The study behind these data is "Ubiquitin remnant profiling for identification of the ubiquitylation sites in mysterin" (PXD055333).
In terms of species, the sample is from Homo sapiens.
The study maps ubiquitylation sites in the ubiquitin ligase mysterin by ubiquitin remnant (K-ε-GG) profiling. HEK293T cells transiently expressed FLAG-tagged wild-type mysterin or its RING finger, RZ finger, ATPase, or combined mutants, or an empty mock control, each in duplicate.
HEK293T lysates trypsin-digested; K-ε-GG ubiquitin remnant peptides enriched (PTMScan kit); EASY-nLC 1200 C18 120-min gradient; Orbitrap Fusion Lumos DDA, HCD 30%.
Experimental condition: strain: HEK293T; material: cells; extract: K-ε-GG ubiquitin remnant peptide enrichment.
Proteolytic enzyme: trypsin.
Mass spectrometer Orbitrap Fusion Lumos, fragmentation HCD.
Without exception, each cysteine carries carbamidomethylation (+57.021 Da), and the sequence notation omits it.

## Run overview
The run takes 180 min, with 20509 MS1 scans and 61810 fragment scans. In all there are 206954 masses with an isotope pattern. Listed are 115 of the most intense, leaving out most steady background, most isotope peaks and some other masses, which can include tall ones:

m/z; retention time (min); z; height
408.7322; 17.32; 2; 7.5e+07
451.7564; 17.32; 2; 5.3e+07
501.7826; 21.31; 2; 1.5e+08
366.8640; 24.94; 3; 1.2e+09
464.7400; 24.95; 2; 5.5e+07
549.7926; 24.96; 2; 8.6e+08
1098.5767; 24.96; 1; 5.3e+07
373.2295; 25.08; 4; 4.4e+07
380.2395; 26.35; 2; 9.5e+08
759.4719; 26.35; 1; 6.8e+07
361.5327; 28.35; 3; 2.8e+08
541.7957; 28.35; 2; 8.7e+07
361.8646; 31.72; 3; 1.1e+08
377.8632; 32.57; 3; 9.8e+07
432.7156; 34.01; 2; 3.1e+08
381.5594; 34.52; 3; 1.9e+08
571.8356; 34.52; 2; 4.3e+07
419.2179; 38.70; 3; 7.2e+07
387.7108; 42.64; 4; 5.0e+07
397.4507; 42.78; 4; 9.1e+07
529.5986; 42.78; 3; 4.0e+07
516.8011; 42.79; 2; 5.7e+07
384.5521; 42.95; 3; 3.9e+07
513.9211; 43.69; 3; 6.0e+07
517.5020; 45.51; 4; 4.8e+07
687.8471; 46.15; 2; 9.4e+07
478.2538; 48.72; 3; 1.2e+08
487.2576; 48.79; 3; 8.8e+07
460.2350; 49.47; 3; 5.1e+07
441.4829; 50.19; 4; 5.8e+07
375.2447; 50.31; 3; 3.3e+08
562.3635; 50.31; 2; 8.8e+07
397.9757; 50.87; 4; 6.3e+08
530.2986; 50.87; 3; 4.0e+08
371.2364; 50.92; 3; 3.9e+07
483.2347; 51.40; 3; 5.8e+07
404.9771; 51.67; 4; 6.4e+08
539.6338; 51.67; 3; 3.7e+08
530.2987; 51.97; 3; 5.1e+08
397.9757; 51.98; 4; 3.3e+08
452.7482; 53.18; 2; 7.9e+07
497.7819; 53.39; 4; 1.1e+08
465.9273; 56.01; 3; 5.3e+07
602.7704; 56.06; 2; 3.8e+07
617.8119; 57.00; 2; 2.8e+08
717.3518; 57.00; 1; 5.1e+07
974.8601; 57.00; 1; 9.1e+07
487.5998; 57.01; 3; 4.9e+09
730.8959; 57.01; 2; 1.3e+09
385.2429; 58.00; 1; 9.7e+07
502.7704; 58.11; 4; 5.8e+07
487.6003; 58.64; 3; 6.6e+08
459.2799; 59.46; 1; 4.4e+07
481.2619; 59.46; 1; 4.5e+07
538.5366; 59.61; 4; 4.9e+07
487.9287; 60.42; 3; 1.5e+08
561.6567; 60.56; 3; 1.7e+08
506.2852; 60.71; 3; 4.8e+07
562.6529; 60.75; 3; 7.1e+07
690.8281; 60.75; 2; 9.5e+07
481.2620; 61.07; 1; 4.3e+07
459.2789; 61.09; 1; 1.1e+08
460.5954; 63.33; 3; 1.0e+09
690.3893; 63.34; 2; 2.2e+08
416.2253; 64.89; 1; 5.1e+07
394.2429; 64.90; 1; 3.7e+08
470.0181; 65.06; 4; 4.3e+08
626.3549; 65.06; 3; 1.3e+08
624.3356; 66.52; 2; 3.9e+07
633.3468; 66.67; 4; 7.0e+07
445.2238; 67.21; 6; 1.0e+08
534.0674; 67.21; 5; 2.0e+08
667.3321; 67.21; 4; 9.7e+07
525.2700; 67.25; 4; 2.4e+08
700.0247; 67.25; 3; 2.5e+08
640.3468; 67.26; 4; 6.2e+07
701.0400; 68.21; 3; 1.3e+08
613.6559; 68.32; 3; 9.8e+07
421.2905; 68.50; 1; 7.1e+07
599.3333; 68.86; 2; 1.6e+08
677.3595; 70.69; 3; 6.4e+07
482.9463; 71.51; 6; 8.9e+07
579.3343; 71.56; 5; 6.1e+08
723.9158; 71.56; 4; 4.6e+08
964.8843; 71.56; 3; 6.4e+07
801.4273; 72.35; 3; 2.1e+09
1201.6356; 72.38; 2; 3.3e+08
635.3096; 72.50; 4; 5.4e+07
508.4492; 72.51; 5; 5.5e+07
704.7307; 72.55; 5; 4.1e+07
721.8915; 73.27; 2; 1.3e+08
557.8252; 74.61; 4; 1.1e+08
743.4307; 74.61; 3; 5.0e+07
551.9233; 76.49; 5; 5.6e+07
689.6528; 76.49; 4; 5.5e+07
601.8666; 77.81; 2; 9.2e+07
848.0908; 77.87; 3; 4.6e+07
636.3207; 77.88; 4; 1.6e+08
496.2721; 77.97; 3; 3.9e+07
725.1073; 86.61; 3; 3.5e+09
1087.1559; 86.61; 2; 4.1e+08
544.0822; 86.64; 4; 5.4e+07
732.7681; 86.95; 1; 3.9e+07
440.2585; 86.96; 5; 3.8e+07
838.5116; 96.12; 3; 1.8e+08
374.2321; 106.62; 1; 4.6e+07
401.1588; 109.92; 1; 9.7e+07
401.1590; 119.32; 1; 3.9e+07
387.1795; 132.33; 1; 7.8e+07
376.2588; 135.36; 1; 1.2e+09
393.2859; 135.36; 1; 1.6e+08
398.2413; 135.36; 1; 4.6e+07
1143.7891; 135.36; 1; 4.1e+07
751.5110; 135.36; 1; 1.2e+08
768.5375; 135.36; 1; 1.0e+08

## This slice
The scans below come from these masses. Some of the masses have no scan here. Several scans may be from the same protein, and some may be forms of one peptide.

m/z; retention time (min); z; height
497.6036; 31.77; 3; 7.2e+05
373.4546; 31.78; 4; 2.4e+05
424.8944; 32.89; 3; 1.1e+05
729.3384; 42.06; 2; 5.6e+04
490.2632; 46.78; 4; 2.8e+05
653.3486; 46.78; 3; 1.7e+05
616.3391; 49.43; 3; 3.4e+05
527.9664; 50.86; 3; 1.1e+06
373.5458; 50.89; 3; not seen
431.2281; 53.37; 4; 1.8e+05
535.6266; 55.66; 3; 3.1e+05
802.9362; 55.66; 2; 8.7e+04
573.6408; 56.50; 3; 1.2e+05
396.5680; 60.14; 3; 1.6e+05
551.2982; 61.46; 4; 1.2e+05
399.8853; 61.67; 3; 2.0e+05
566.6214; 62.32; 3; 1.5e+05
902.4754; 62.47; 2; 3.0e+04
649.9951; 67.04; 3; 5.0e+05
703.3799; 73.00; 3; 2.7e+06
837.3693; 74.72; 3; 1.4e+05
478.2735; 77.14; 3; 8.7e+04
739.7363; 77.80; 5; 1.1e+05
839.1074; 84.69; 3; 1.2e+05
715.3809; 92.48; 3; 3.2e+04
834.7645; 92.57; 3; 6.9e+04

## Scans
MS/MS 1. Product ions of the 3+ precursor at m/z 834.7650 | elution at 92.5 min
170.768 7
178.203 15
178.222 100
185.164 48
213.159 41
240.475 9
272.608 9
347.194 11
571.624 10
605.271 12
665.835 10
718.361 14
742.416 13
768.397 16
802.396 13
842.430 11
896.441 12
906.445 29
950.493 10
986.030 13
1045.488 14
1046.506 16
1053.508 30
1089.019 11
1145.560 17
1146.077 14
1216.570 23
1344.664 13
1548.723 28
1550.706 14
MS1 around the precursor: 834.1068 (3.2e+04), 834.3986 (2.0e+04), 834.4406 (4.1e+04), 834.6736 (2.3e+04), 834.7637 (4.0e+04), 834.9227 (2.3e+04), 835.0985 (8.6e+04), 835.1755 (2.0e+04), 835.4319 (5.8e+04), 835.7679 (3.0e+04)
Fragment matches: 347.194: y(3) +AEK; 605.271: y(5) +EE; 718.361: y(6) +L; 906.445: y(8) +ST; 1053.508: y(9) +F; 1216.570: y(10) +Y; 1548.723: y(13) +GFQ; 1045.488: y(17)(2+); 1089.019: y(18)(2+) +S; 1145.560: y(19)(2+) +L; 213.159: b(2) +VL; 842.430: b(14)(2+); 185.164: a(2)
Possible peptides:
1. VLLSADLK[GG]GFQYFSTLEEAEK (confident, 99%)
Protein: Sodium-independent sulfate anion transporter (SLC26A11, Q86WA9)

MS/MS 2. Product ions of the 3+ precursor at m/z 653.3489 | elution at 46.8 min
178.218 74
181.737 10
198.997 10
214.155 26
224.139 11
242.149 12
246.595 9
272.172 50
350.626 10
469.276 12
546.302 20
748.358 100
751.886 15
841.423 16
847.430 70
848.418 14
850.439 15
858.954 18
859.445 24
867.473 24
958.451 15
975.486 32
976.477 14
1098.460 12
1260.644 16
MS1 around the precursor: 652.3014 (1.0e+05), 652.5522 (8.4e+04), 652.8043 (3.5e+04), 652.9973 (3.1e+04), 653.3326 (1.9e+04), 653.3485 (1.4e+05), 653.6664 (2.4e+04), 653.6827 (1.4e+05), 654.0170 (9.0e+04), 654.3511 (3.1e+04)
Fragment matches: 546.302: y(3) +K[GG]ER; 748.358: y(5) +SD; 847.430: y(6) +V; 975.486: y(7) +Q; 751.886: y(11)(2+); 858.954: y(13)(2+) +LT; 242.149: b(2) +QI; 958.451: y(7)-NH3; 850.439: y(13)-NH3(2+); 224.139: b(2)-H2O; 867.473: b(7)-NH3; 214.155: a(2)
Possible peptides:
1. QILTK[GG]GEVQVSDK[GG]ER (unlikely, 35%)
Protein: Ribosome maturation protein SBDS (SBDS, Q9Y3A5), if the peptide is right

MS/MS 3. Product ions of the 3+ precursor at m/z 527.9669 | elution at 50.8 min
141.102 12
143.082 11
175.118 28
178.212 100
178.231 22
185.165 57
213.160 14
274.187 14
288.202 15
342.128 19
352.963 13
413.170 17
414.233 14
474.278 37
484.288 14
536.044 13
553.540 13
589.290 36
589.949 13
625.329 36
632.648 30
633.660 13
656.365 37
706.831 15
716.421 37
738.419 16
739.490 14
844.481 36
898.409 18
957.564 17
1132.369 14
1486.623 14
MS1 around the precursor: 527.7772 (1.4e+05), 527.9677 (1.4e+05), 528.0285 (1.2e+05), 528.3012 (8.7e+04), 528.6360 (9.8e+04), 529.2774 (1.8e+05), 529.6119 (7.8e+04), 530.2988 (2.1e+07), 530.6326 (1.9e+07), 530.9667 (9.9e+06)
Fragment matches: 175.118: y(1) +R; 288.202: y(2) +I; 474.278: y(3) +W; 716.421: y(4) +K[GG]; 844.481: y(5) +Q; 957.564: y(6) +I; 656.365: y(9)(2+) +PEQ; 143.082: b(2) +AA; 625.329: b(6); 738.419: b(7) +I; 414.233: y(5)-NH3(2+); 484.288: internal IQK[GG]
Possible peptides:
1. AAKPEQIQK[GG]WIR (confident, 99%)
Protein: Serine/threonine-protein kinase VRK1 (VRK1, Q99986)

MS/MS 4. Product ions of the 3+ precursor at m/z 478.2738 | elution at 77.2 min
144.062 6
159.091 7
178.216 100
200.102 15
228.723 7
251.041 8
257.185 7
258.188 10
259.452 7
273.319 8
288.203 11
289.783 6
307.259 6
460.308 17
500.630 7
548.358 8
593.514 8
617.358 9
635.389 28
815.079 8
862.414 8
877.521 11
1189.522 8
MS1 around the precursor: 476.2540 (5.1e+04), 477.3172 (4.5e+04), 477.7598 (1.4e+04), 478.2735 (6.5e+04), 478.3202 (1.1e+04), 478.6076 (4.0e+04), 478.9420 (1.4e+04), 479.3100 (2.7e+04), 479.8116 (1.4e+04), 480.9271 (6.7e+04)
Fragment matches: 288.203: y(2) +LR; 548.358: y(4) +FL; 635.389: y(5) +S; 877.521: y(6) +K[GG]; 617.358: y(9)(2+) +LGW; 200.102: b(2) +AQ; 159.091: immonium W
Possible peptides:
1. AQLGWK[GG]SFLLR (confident, 99%)
Protein: RING finger protein 145 (RNF145, Q96MT1)

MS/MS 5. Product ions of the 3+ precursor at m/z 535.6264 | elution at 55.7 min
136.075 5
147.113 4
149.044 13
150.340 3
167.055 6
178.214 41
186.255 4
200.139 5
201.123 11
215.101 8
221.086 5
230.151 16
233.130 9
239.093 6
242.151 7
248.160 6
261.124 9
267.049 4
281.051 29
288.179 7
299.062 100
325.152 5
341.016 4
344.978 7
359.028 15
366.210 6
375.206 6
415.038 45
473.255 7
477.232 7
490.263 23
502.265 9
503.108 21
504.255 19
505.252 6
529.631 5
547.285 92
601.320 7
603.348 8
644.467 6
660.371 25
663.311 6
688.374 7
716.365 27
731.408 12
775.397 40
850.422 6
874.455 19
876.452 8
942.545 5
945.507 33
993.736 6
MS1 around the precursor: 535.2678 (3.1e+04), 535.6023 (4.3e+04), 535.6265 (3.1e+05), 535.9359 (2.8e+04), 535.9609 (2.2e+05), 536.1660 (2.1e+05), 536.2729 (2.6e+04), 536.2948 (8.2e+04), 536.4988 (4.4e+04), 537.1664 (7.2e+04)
Fragment matches: 147.113: y(1) +K; 248.160: y(2) +T; 547.285: y(6); 660.371: y(7) +I; 775.397: y(8) +D; 874.455: y(9) +V; 688.374: y(13)(2+); 230.151: b(2) +TK; 490.263: b(4) +PY; 603.348: b(5) +I; 731.408: b(6) +Q; 366.210: b(6)(2+); 945.507: b(8) +VD; 473.255: b(8)(2+); 529.631: precursor-H2O(3+); 502.265: internal PYIQ; 716.365: internal PYIQVD; 136.075: immonium Y
Possible peptides:
1. TKPYIQVDIGGGQTK (confident, 99%)
Protein: Endoplasmic reticulum chaperone BiP (HSPA5, P11021)

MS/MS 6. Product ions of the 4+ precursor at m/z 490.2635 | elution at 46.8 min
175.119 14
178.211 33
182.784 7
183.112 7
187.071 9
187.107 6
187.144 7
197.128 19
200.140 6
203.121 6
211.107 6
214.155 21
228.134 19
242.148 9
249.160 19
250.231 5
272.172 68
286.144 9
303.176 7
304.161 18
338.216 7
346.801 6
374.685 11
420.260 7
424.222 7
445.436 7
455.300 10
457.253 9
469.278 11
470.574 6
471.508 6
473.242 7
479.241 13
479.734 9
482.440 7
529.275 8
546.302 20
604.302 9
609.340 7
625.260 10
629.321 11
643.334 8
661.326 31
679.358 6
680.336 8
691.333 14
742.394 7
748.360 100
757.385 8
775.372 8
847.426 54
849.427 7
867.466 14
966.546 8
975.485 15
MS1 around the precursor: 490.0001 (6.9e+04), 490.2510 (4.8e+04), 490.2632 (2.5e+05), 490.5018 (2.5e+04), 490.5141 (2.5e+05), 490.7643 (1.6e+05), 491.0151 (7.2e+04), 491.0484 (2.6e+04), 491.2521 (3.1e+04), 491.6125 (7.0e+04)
Fragment matches: 175.119: y(1) +R; 304.161: y(2) +E; 546.302: y(3) +K[GG]; 661.326: y(4) +D; 748.360: y(5) +S; 374.685: y(5)(2+); 847.426: y(6) +V; 424.222: y(6)(2+); 975.485: y(7) +Q; 242.148: b(2) +QI; 529.275: y(3)-NH3; 479.241: y(7)-H2O(2+); 479.734: y(7)-NH3(2+); 867.466: b(7)-NH3; 214.155: a(2); 187.071: internal GE; 187.107: internal VS; 200.140: internal VQ-CO; 228.134: internal VQ
Possible peptides:
1. QILTK[GG]GEVQVSDK[GG]ER (probable, 85%)
Protein: Ribosome maturation protein SBDS (SBDS, Q9Y3A5)

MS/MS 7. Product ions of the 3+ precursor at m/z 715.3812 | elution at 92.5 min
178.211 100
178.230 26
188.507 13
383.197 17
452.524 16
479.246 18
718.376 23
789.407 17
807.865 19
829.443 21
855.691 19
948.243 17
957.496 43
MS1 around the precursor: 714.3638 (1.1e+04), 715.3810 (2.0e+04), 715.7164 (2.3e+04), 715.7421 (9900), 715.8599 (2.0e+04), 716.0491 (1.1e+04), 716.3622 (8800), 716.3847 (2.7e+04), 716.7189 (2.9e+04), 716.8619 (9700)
Fragment matches: 718.376: y(7); 789.407: y(8) +A; 957.496: y(10) +PA; 479.246: y(10)(2+); 829.443: b(8)-NH3
Possible peptides:
1. SNFSLAILNVGAPAAGMNAAVR (possible, 60%)
Protein: ATP-dependent 6-phosphofructokinase, liver type (PFKL, P17858), if the peptide is right

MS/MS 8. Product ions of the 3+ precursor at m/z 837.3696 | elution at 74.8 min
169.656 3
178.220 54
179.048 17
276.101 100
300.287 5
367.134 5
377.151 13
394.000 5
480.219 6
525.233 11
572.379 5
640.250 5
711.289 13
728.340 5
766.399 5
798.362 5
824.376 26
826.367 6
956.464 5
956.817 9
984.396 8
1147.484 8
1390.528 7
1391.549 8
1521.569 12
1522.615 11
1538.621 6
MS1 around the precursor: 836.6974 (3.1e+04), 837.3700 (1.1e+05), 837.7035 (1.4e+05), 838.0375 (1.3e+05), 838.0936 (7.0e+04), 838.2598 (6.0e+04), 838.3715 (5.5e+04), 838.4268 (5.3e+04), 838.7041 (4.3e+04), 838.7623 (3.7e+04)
Fragment matches: 179.048: y(1) +C; 276.101: y(2) +P; 377.151: y(3) +T; 367.134: b(3) +HND; 480.219: b(4) +I; 640.250: b(5) +C; 711.289: b(6) +A; 824.376: b(7) +I; 984.396: b(8) +C; 1147.484: b(9) +Y; 1390.528: b(11) +QD; 1521.569: b(12) +M
Possible peptides:
1. HNDICAICYQDMK[GG]SAVITPC (confident, 99%)
Protein: RING finger protein 145 (RNF145, Q96MT1)

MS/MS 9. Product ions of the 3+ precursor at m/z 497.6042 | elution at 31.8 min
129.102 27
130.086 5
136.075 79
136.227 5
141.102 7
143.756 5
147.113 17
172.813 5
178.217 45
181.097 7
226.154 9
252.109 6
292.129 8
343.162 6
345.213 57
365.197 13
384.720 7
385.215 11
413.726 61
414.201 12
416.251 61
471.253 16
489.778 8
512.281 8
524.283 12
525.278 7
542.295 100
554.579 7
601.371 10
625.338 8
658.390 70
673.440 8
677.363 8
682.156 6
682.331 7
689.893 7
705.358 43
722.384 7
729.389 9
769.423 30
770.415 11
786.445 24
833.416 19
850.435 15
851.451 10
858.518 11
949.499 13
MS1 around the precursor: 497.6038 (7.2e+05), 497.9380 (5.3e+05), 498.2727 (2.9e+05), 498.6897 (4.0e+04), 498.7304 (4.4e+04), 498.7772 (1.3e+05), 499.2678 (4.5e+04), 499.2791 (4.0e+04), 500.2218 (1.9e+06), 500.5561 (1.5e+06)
Fragment matches: 147.113: y(1) +K; 345.213: y(3) +PT; 416.251: y(4) +A; 658.390: y(5) +K[GG]; 786.445: y(6) +Q; 949.499: y(7) +Y; 226.154: b(2) +KP; 471.253: b(5) +SSA; 542.295: b(6) +A; 705.358: b(7) +Y; 833.416: b(8) +Q; 129.102: y(1)-H2O; 130.086: y(1)-NH3; 769.423: y(6)-NH3; 384.720: y(6)-H2O(2+); 385.215: y(6)-NH3(2+); 524.283: b(6)-H2O; 677.363: a(7); 292.129: internal YQ; 343.162: internal PSSA; 414.201: internal PSSAA; 512.281: internal K[GG]APT; 136.075: immonium Y
Possible peptides:
1. KPSSAAYQK[GG]APTK (confident, 99%)
Protein: Syndecan-2 (SDC2, P34741)

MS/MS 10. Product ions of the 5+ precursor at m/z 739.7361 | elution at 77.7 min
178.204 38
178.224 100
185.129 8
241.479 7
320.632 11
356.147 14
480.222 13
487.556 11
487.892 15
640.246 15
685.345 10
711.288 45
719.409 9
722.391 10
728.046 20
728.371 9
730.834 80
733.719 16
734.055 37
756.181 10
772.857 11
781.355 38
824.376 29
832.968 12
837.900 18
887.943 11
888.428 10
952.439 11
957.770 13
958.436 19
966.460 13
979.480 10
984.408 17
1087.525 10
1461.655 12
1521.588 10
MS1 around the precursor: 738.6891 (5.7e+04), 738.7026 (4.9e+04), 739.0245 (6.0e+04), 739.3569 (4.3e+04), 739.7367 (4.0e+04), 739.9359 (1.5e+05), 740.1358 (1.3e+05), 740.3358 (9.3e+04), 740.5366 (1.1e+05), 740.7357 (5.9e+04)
Compared with scan 8, this peptide measures about 1184.56 Da heavier. Shared peaks include that scan's b(4), b(5), b(6), b(7), b(8) and b(12).
Fragment matches: 685.345: y(6); 979.480: y(8) +FF; 730.834: y(12)(2+); 487.556: y(12)(3+); 781.355: y(13)(2+) +T; 837.900: y(14)(2+) +I; 966.460: y(17)(2+) +SAV; 1087.525: y(18)(2+) +K[GG]; 957.770: y(23)(3+); 480.222: b(4); 640.246: b(5) +C; 320.632: b(5)(2+); 711.288: b(6) +A; 356.147: b(6)(2+); 824.376: b(7) +I; 984.408: b(8) +C; 1521.588: b(12); 772.857: y(13)-NH3(2+); 185.129: internal AI; 487.892: y(12)(3+) isotope
Possible peptides:
1. HNDICAICYQDMK[GG]SAVITPCSHFFHAGCLK (probable, 90%)
Protein: RING finger protein 145 (RNF145, Q96MT1)

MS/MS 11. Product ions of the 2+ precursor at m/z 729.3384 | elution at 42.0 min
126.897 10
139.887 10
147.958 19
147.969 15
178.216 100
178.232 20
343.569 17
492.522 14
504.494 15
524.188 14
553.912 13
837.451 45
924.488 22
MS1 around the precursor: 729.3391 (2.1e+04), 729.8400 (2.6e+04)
Fragment matches: 837.451: y(6); 924.488: y(7) +S
Possible peptides:
1. [Acetyl]-M[Oxidation]EGSASPPEK[GG]PR (possible, 60%)
Protein: Proton-coupled folate transporter (SLC46A1, Q96NT5), if the peptide is right

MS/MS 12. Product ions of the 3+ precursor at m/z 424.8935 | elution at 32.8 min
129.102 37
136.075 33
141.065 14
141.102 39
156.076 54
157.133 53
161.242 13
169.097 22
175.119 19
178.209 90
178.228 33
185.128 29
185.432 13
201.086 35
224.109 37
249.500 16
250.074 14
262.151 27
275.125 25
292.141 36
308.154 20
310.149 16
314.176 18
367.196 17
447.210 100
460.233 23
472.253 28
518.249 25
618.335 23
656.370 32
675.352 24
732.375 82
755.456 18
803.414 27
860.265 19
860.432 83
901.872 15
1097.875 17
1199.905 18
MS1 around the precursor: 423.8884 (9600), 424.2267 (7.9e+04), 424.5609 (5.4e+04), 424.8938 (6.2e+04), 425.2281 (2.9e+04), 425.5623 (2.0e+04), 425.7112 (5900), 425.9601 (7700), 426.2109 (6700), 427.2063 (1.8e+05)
Fragment matches: 175.119: y(1) +R; 262.151: y(2) +S; 618.335: y(4) +NK[GG]; 675.352: y(5) +G; 732.375: y(6) +G; 803.414: y(7) +A; 860.432: y(8) +G; 185.128: b(2) +IA; 157.133: a(2)
Possible peptides:
1. IAEVGAGGNK[GG]SR (confident, 99%)
Protein: Transcriptional activator protein Pur-alpha (PURA, Q00577)

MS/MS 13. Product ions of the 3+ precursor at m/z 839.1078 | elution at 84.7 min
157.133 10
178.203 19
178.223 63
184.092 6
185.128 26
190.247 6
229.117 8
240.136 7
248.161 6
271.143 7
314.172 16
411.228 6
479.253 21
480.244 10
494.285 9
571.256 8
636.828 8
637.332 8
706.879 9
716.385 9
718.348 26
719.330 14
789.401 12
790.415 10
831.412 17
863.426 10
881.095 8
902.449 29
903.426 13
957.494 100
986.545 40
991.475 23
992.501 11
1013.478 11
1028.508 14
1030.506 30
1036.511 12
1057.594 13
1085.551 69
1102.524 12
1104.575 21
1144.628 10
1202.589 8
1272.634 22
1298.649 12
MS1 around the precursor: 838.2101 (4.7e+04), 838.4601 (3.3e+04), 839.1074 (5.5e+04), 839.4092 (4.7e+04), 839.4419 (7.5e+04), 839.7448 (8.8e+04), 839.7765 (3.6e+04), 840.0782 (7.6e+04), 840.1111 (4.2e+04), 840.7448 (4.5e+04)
Fragment matches: 789.401: y(8); 957.494: y(10) +PA; 479.253: y(10)(2+); 1085.551: y(12) +GA; 1298.649: y(14) +NV; 991.475: b(8); 1104.575: b(9) +I; 902.449: b(7)-H2O; 903.426: b(7)-NH3; 706.879: b(12)-H2O(2+); 240.136: internal APA
Possible peptides:
1. EK[GG]SNFSLAILNVGAPAAGMNAAVR (probable, 90%)
Protein: ATP-dependent 6-phosphofructokinase, liver type (PFKL, P17858)

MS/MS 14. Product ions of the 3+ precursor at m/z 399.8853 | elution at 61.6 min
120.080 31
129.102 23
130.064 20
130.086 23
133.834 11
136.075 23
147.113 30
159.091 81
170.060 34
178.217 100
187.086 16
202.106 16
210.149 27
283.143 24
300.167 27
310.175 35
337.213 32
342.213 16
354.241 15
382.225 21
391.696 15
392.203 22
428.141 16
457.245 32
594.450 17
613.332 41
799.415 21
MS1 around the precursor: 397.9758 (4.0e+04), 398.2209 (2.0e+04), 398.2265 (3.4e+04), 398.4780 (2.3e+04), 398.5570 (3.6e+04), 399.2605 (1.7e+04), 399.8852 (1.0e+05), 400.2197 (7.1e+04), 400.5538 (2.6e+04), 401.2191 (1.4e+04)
Fragment matches: 147.113: y(1) +K; 310.175: y(2) +Y; 457.245: y(3) +F; 613.332: y(5) +GV; 799.415: y(6) +W; 300.167: b(2) +K[GG]G; 129.102: y(1)-H2O; 130.086: y(1)-NH3; 391.696: y(6)-NH3(2+); 283.143: b(2)-NH3; 120.080: immonium F; 136.075: immonium Y; 159.091: immonium W
Possible peptides:
1. K[GG]GVWGVFYK (confident, 99%)
Protein: Protein kish-B (TMEM167B, Q9NRX6)

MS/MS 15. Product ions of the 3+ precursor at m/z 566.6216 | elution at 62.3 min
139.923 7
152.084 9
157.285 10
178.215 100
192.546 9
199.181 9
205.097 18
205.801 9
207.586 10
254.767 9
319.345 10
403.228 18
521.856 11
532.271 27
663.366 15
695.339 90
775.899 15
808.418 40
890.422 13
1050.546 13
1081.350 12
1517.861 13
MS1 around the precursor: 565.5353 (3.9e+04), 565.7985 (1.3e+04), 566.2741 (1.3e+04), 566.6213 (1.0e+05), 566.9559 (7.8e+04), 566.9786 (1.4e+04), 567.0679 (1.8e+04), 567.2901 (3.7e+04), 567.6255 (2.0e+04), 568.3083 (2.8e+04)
Fragment matches: 403.228: y(4); 532.271: y(5) +E; 695.339: y(6) +Y; 808.418: y(7) +I; 1050.546: y(8) +K[GG]; 775.899: y(13)(2+); 205.097: b(2) +FG; 890.422: b(7)
Possible peptides:
1. FGSDLQK[GG]IYEANAK (confident, 99%)
Protein: Serine/threonine-protein kinase VRK1 (VRK1, Q99986)

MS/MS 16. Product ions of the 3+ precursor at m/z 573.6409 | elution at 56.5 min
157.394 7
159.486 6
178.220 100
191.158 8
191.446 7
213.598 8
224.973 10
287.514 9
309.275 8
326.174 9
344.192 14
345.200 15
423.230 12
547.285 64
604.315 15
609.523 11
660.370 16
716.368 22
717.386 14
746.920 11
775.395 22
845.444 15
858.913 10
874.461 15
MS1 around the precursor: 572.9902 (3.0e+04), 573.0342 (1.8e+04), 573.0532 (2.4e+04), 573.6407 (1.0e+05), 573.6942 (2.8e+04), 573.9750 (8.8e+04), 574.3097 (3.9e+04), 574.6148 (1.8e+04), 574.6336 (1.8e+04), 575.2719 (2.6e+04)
Against scan 5, the neutral mass is about 114.04 Da heavier. Recurring here: that scan's y(6), y(7), y(8) and y(9). Shifted by that mass, divided by the ion's charge: scan 5's b(2) to 344.192, b(4) to 604.315, b(5) to 717.386, b(6) to 845.444, b(6)(2+) to 423.230.
Fragment matches: 547.285: y(6); 660.370: y(7) +I; 775.395: y(8) +D; 874.461: y(9) +V; 344.192: b(2) +TK[GG]; 604.315: b(4) +PY; 717.386: b(5) +I; 845.444: b(6) +Q; 423.230: b(6)(2+)
Possible peptides:
1. TK[GG]PYIQVDIGGGQTK (confident, 99%)
Protein: Endoplasmic reticulum chaperone BiP (HSPA5, P11021)

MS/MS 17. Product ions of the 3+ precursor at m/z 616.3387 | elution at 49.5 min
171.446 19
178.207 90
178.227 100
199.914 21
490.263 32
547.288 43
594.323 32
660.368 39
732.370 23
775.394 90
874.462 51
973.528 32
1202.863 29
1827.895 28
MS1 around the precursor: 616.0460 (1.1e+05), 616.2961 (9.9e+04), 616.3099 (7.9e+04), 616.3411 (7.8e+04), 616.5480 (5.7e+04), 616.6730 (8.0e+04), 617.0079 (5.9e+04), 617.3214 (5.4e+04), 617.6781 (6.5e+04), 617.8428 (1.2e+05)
Relative to scan 16, the neutral mass is about 128.09 Da heavier. The peaks in common include scan 16's y(6), y(7), y(8) and y(9).
Fragment matches: 490.263: y(5); 547.288: y(6) +G; 660.368: y(7) +I; 775.394: y(8) +D; 874.462: y(9) +V; 594.323: b(9)(2+)
Possible peptides:
1. K[GG]TKPYIQVDIGGGQTK (possible, 55%)
2. KTK[GG]PYIQVDIGGGQTK (unlikely, 30%)
Protein: Endoplasmic reticulum chaperone BiP (HSPA5, P11021)

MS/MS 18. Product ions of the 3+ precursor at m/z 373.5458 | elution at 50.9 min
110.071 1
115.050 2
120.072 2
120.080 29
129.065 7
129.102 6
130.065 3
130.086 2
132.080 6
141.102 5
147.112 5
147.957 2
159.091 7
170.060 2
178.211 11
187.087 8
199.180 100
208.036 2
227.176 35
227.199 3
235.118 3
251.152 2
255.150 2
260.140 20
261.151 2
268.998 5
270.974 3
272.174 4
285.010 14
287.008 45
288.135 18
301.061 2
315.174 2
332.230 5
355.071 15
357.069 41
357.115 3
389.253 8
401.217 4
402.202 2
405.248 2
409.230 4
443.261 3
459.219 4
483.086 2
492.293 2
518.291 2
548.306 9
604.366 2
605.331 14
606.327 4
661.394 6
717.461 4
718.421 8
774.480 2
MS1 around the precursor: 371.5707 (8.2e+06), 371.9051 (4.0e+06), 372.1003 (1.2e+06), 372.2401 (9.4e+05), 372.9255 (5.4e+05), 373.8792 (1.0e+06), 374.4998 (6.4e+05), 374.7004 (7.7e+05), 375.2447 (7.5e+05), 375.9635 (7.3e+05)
Fragment matches: 147.112: y(1) +K; 389.253: y(2) +K[GG]; 518.291: y(3) +E; 605.331: y(4) +S; 718.421: y(5) +L; 288.135: b(2) +TW; 401.217: b(3) +L; 129.102: y(1)-H2O; 130.086: y(1)-NH3; 260.140: a(2); 159.091: immonium W
Possible peptides:
1. TWLLSEK[GG]K (probable, 85%)
Protein: Protein kish-B (TMEM167B, Q9NRX6)

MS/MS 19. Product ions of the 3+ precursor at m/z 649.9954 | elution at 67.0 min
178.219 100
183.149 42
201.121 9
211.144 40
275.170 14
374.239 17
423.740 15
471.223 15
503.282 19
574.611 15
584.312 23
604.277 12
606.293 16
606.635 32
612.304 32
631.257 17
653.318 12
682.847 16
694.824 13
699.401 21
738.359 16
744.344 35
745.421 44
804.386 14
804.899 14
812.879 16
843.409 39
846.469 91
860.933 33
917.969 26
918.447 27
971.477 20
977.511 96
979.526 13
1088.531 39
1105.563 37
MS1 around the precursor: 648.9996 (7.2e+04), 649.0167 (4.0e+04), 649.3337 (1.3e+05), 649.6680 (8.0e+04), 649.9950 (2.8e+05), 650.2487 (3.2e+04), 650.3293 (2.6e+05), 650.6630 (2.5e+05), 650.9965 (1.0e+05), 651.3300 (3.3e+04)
Fragment matches: 275.170: y(2) +QK; 374.239: y(3) +V; 503.282: y(4) +E; 745.421: y(5) +K[GG]; 846.469: y(6) +T; 423.740: y(6)(2+); 977.511: y(7) +M; 1105.563: y(8) +Q; 682.847: y(10)(2+) +CV; 812.879: y(12)(2+) +ME; 612.304: y(14)(3+) +PL; 211.144: b(2) +LP; 584.312: b(5) +LME; 744.344: b(6) +C; 843.409: b(7) +V; 971.477: b(8) +Q; 1088.531: y(8)-NH3; 738.359: y(11)-H2O(2+); 183.149: a(2); 604.277: internal MTK[GG]E; 631.257: internal PLMEC
Possible peptides:
1. LPLMECVQMTK[GG]EVQK (confident, 99%)
Protein: ATP-dependent 6-phosphofructokinase, liver type (PFKL, P17858)

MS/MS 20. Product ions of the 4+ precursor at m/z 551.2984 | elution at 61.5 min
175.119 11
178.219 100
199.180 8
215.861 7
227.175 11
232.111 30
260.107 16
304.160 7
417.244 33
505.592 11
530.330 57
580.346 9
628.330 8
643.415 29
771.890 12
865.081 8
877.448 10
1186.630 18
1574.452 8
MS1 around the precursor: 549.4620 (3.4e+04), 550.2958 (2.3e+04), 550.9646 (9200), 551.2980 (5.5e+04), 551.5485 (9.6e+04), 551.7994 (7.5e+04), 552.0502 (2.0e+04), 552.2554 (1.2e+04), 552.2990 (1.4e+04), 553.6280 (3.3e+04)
Fragment matches: 175.119: y(1) +R; 304.160: y(2) +E; 417.244: y(3) +I; 530.330: y(4) +L; 643.415: y(5) +I; 260.107: b(2) +CV; 232.111: a(2); 199.180: internal IL-CO; 227.175: internal IL
Possible peptides:
1. CVNPETK[GG]RPYTVILIER (probable, 90%)
Protein: Ribosome maturation protein SBDS (SBDS, Q9Y3A5)

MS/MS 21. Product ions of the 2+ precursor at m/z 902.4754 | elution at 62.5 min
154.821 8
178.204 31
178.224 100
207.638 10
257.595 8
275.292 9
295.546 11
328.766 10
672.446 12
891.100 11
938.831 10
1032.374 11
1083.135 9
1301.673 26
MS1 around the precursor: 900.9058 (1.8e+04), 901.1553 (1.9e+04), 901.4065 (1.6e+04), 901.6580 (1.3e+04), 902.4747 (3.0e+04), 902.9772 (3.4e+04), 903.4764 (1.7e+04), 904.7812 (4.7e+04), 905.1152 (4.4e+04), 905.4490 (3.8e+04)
Fragment matches: 672.446: y(5); 1301.673: y(11)
Possible peptides:
1. VFANAPDSACVIGLK[GG]K (possible, 55%)
2. VFANAPDSACVIGLKK[GG] (unlikely, 5%)
Protein: ATP-dependent 6-phosphofructokinase, liver type (PFKL, P17858), if the peptide is right

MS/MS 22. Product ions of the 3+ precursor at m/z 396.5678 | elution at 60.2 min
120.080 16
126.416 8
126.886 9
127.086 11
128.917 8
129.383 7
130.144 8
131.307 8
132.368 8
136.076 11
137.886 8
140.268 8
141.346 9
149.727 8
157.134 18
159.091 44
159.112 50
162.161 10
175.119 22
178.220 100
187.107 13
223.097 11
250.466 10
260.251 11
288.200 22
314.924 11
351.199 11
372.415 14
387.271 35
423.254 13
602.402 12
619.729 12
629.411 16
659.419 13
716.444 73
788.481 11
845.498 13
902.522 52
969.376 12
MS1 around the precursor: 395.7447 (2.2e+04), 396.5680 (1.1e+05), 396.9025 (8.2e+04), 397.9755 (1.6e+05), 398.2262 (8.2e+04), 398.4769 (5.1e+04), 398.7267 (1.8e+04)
Fragment matches: 175.119: y(1) +R; 288.200: y(2) +L; 387.271: y(3) +V; 629.411: y(4) +K[GG]; 716.444: y(5) +S; 902.522: y(6) +W; 187.107: b(2) +VS; 159.112: a(2); 159.091: immonium W
Possible peptides:
1. VSVWSK[GG]VLR (confident, 99%)
Protein: GEL complex subunit OPTI (RAB5IF, Q9BUV8)

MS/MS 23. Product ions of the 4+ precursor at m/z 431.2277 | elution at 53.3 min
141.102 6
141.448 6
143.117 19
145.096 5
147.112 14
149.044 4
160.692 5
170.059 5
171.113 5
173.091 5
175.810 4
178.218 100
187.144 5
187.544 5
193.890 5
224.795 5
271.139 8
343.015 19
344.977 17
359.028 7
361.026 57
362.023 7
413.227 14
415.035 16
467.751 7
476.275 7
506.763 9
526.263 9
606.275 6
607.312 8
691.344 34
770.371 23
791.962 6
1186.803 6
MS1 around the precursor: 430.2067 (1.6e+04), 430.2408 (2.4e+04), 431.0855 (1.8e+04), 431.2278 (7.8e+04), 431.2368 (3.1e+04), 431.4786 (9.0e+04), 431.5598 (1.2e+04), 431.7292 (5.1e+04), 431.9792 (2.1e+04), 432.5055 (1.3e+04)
Fragment matches: 147.112: y(1) +K; 476.275: y(4) +ETV; 607.312: y(5) +M; 770.371: y(6) +Y; 506.763: y(7)(2+) +K[GG]; 526.263: b(5); 467.751: b(8)-H2O(2+)
Possible peptides:
1. NKPGEIAK[GG]YMETVK (probable, 90%)
Protein: Serine/threonine-protein kinase VRK1 (VRK1, Q99986)

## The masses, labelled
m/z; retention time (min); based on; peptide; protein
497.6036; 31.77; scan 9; KPSSAAYQK[GG]APTK; SDC2
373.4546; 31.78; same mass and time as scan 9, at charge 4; KPSSAAYQK[GG]APTK; SDC2
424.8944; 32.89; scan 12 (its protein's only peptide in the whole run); IAEVGAGGNK[GG]SR; PURA (rests on one peptide)
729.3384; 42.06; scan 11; [Acetyl]-M[Oxidation]EGSASPPEK[GG]PR (uncertain); SLC46A1, if the peptide is right
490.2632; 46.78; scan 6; QILTK[GG]GEVQVSDK[GG]ER; SBDS
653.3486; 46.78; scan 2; QILTK[GG]GEVQVSDK[GG]ER (only a guess); SBDS, if the peptide is right
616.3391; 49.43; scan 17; K[GG]TKPYIQVDIGGGQTK (site uncertain); HSPA5
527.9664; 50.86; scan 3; AAKPEQIQK[GG]WIR; VRK1
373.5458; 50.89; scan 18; TWLLSEK[GG]K; TMEM167B
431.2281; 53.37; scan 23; NKPGEIAK[GG]YMETVK; VRK1
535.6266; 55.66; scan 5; TKPYIQVDIGGGQTK; HSPA5
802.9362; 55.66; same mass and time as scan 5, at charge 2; TKPYIQVDIGGGQTK; HSPA5
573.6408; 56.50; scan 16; TK[GG]PYIQVDIGGGQTK; HSPA5
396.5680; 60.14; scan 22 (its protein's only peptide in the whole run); VSVWSK[GG]VLR; RAB5IF (rests on one peptide)
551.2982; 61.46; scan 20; CVNPETK[GG]RPYTVILIER; SBDS
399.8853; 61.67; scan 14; K[GG]GVWGVFYK; TMEM167B
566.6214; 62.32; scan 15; FGSDLQK[GG]IYEANAK; VRK1
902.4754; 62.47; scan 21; VFANAPDSACVIGLK[GG]K (uncertain); PFKL, if the peptide is right
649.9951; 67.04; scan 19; LPLMECVQMTK[GG]EVQK; PFKL
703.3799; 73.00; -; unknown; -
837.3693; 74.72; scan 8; HNDICAICYQDMK[GG]SAVITPC; RNF145
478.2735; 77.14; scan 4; AQLGWK[GG]SFLLR; RNF145
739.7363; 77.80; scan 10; HNDICAICYQDMK[GG]SAVITPCSHFFHAGCLK; RNF145
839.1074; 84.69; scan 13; EK[GG]SNFSLAILNVGAPAAGMNAAVR; PFKL
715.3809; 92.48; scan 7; SNFSLAILNVGAPAAGMNAAVR (uncertain); PFKL, if the peptide is right
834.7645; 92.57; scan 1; VLLSADLK[GG]GFQYFSTLEEAEK; SLC26A11

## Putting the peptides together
- Scans 3, 15 and 23: 3 peptides of Serine/threonine-protein kinase VRK1 (VRK1, Q99986). These scans cover residues 90-101, 134-147 and 294-307 of its 396 residues.
- Scans 4, 8 and 10: 3 peptides of RING finger protein 145 (RNF145, Q96MT1). These scans cover residues 502-512 and 533-562 of its 663 residues.
- Scans 5, 16 and 17: 2 peptides of Endoplasmic reticulum chaperone BiP (HSPA5, P11021). These scans cover residues 123-138 of its 654 residues.
- Scans 6 and 20: 2 peptides of Ribosome maturation protein SBDS (SBDS, Q9Y3A5). These scans cover residues 86-100 and 119-135 of its 250 residues. Scan 2 may belong here too.
- Scans 13 and 19: 2 peptides of ATP-dependent 6-phosphofructokinase, liver type (PFKL, P17858). These scans cover residues 346-360 and 396-419 of its 780 residues. Scans 7 and 21 may belong here too.
- Scans 14 and 18: 2 peptides of Protein kish-B (TMEM167B, Q9NRX6). These scans cover residues 32-47 of its 74 residues.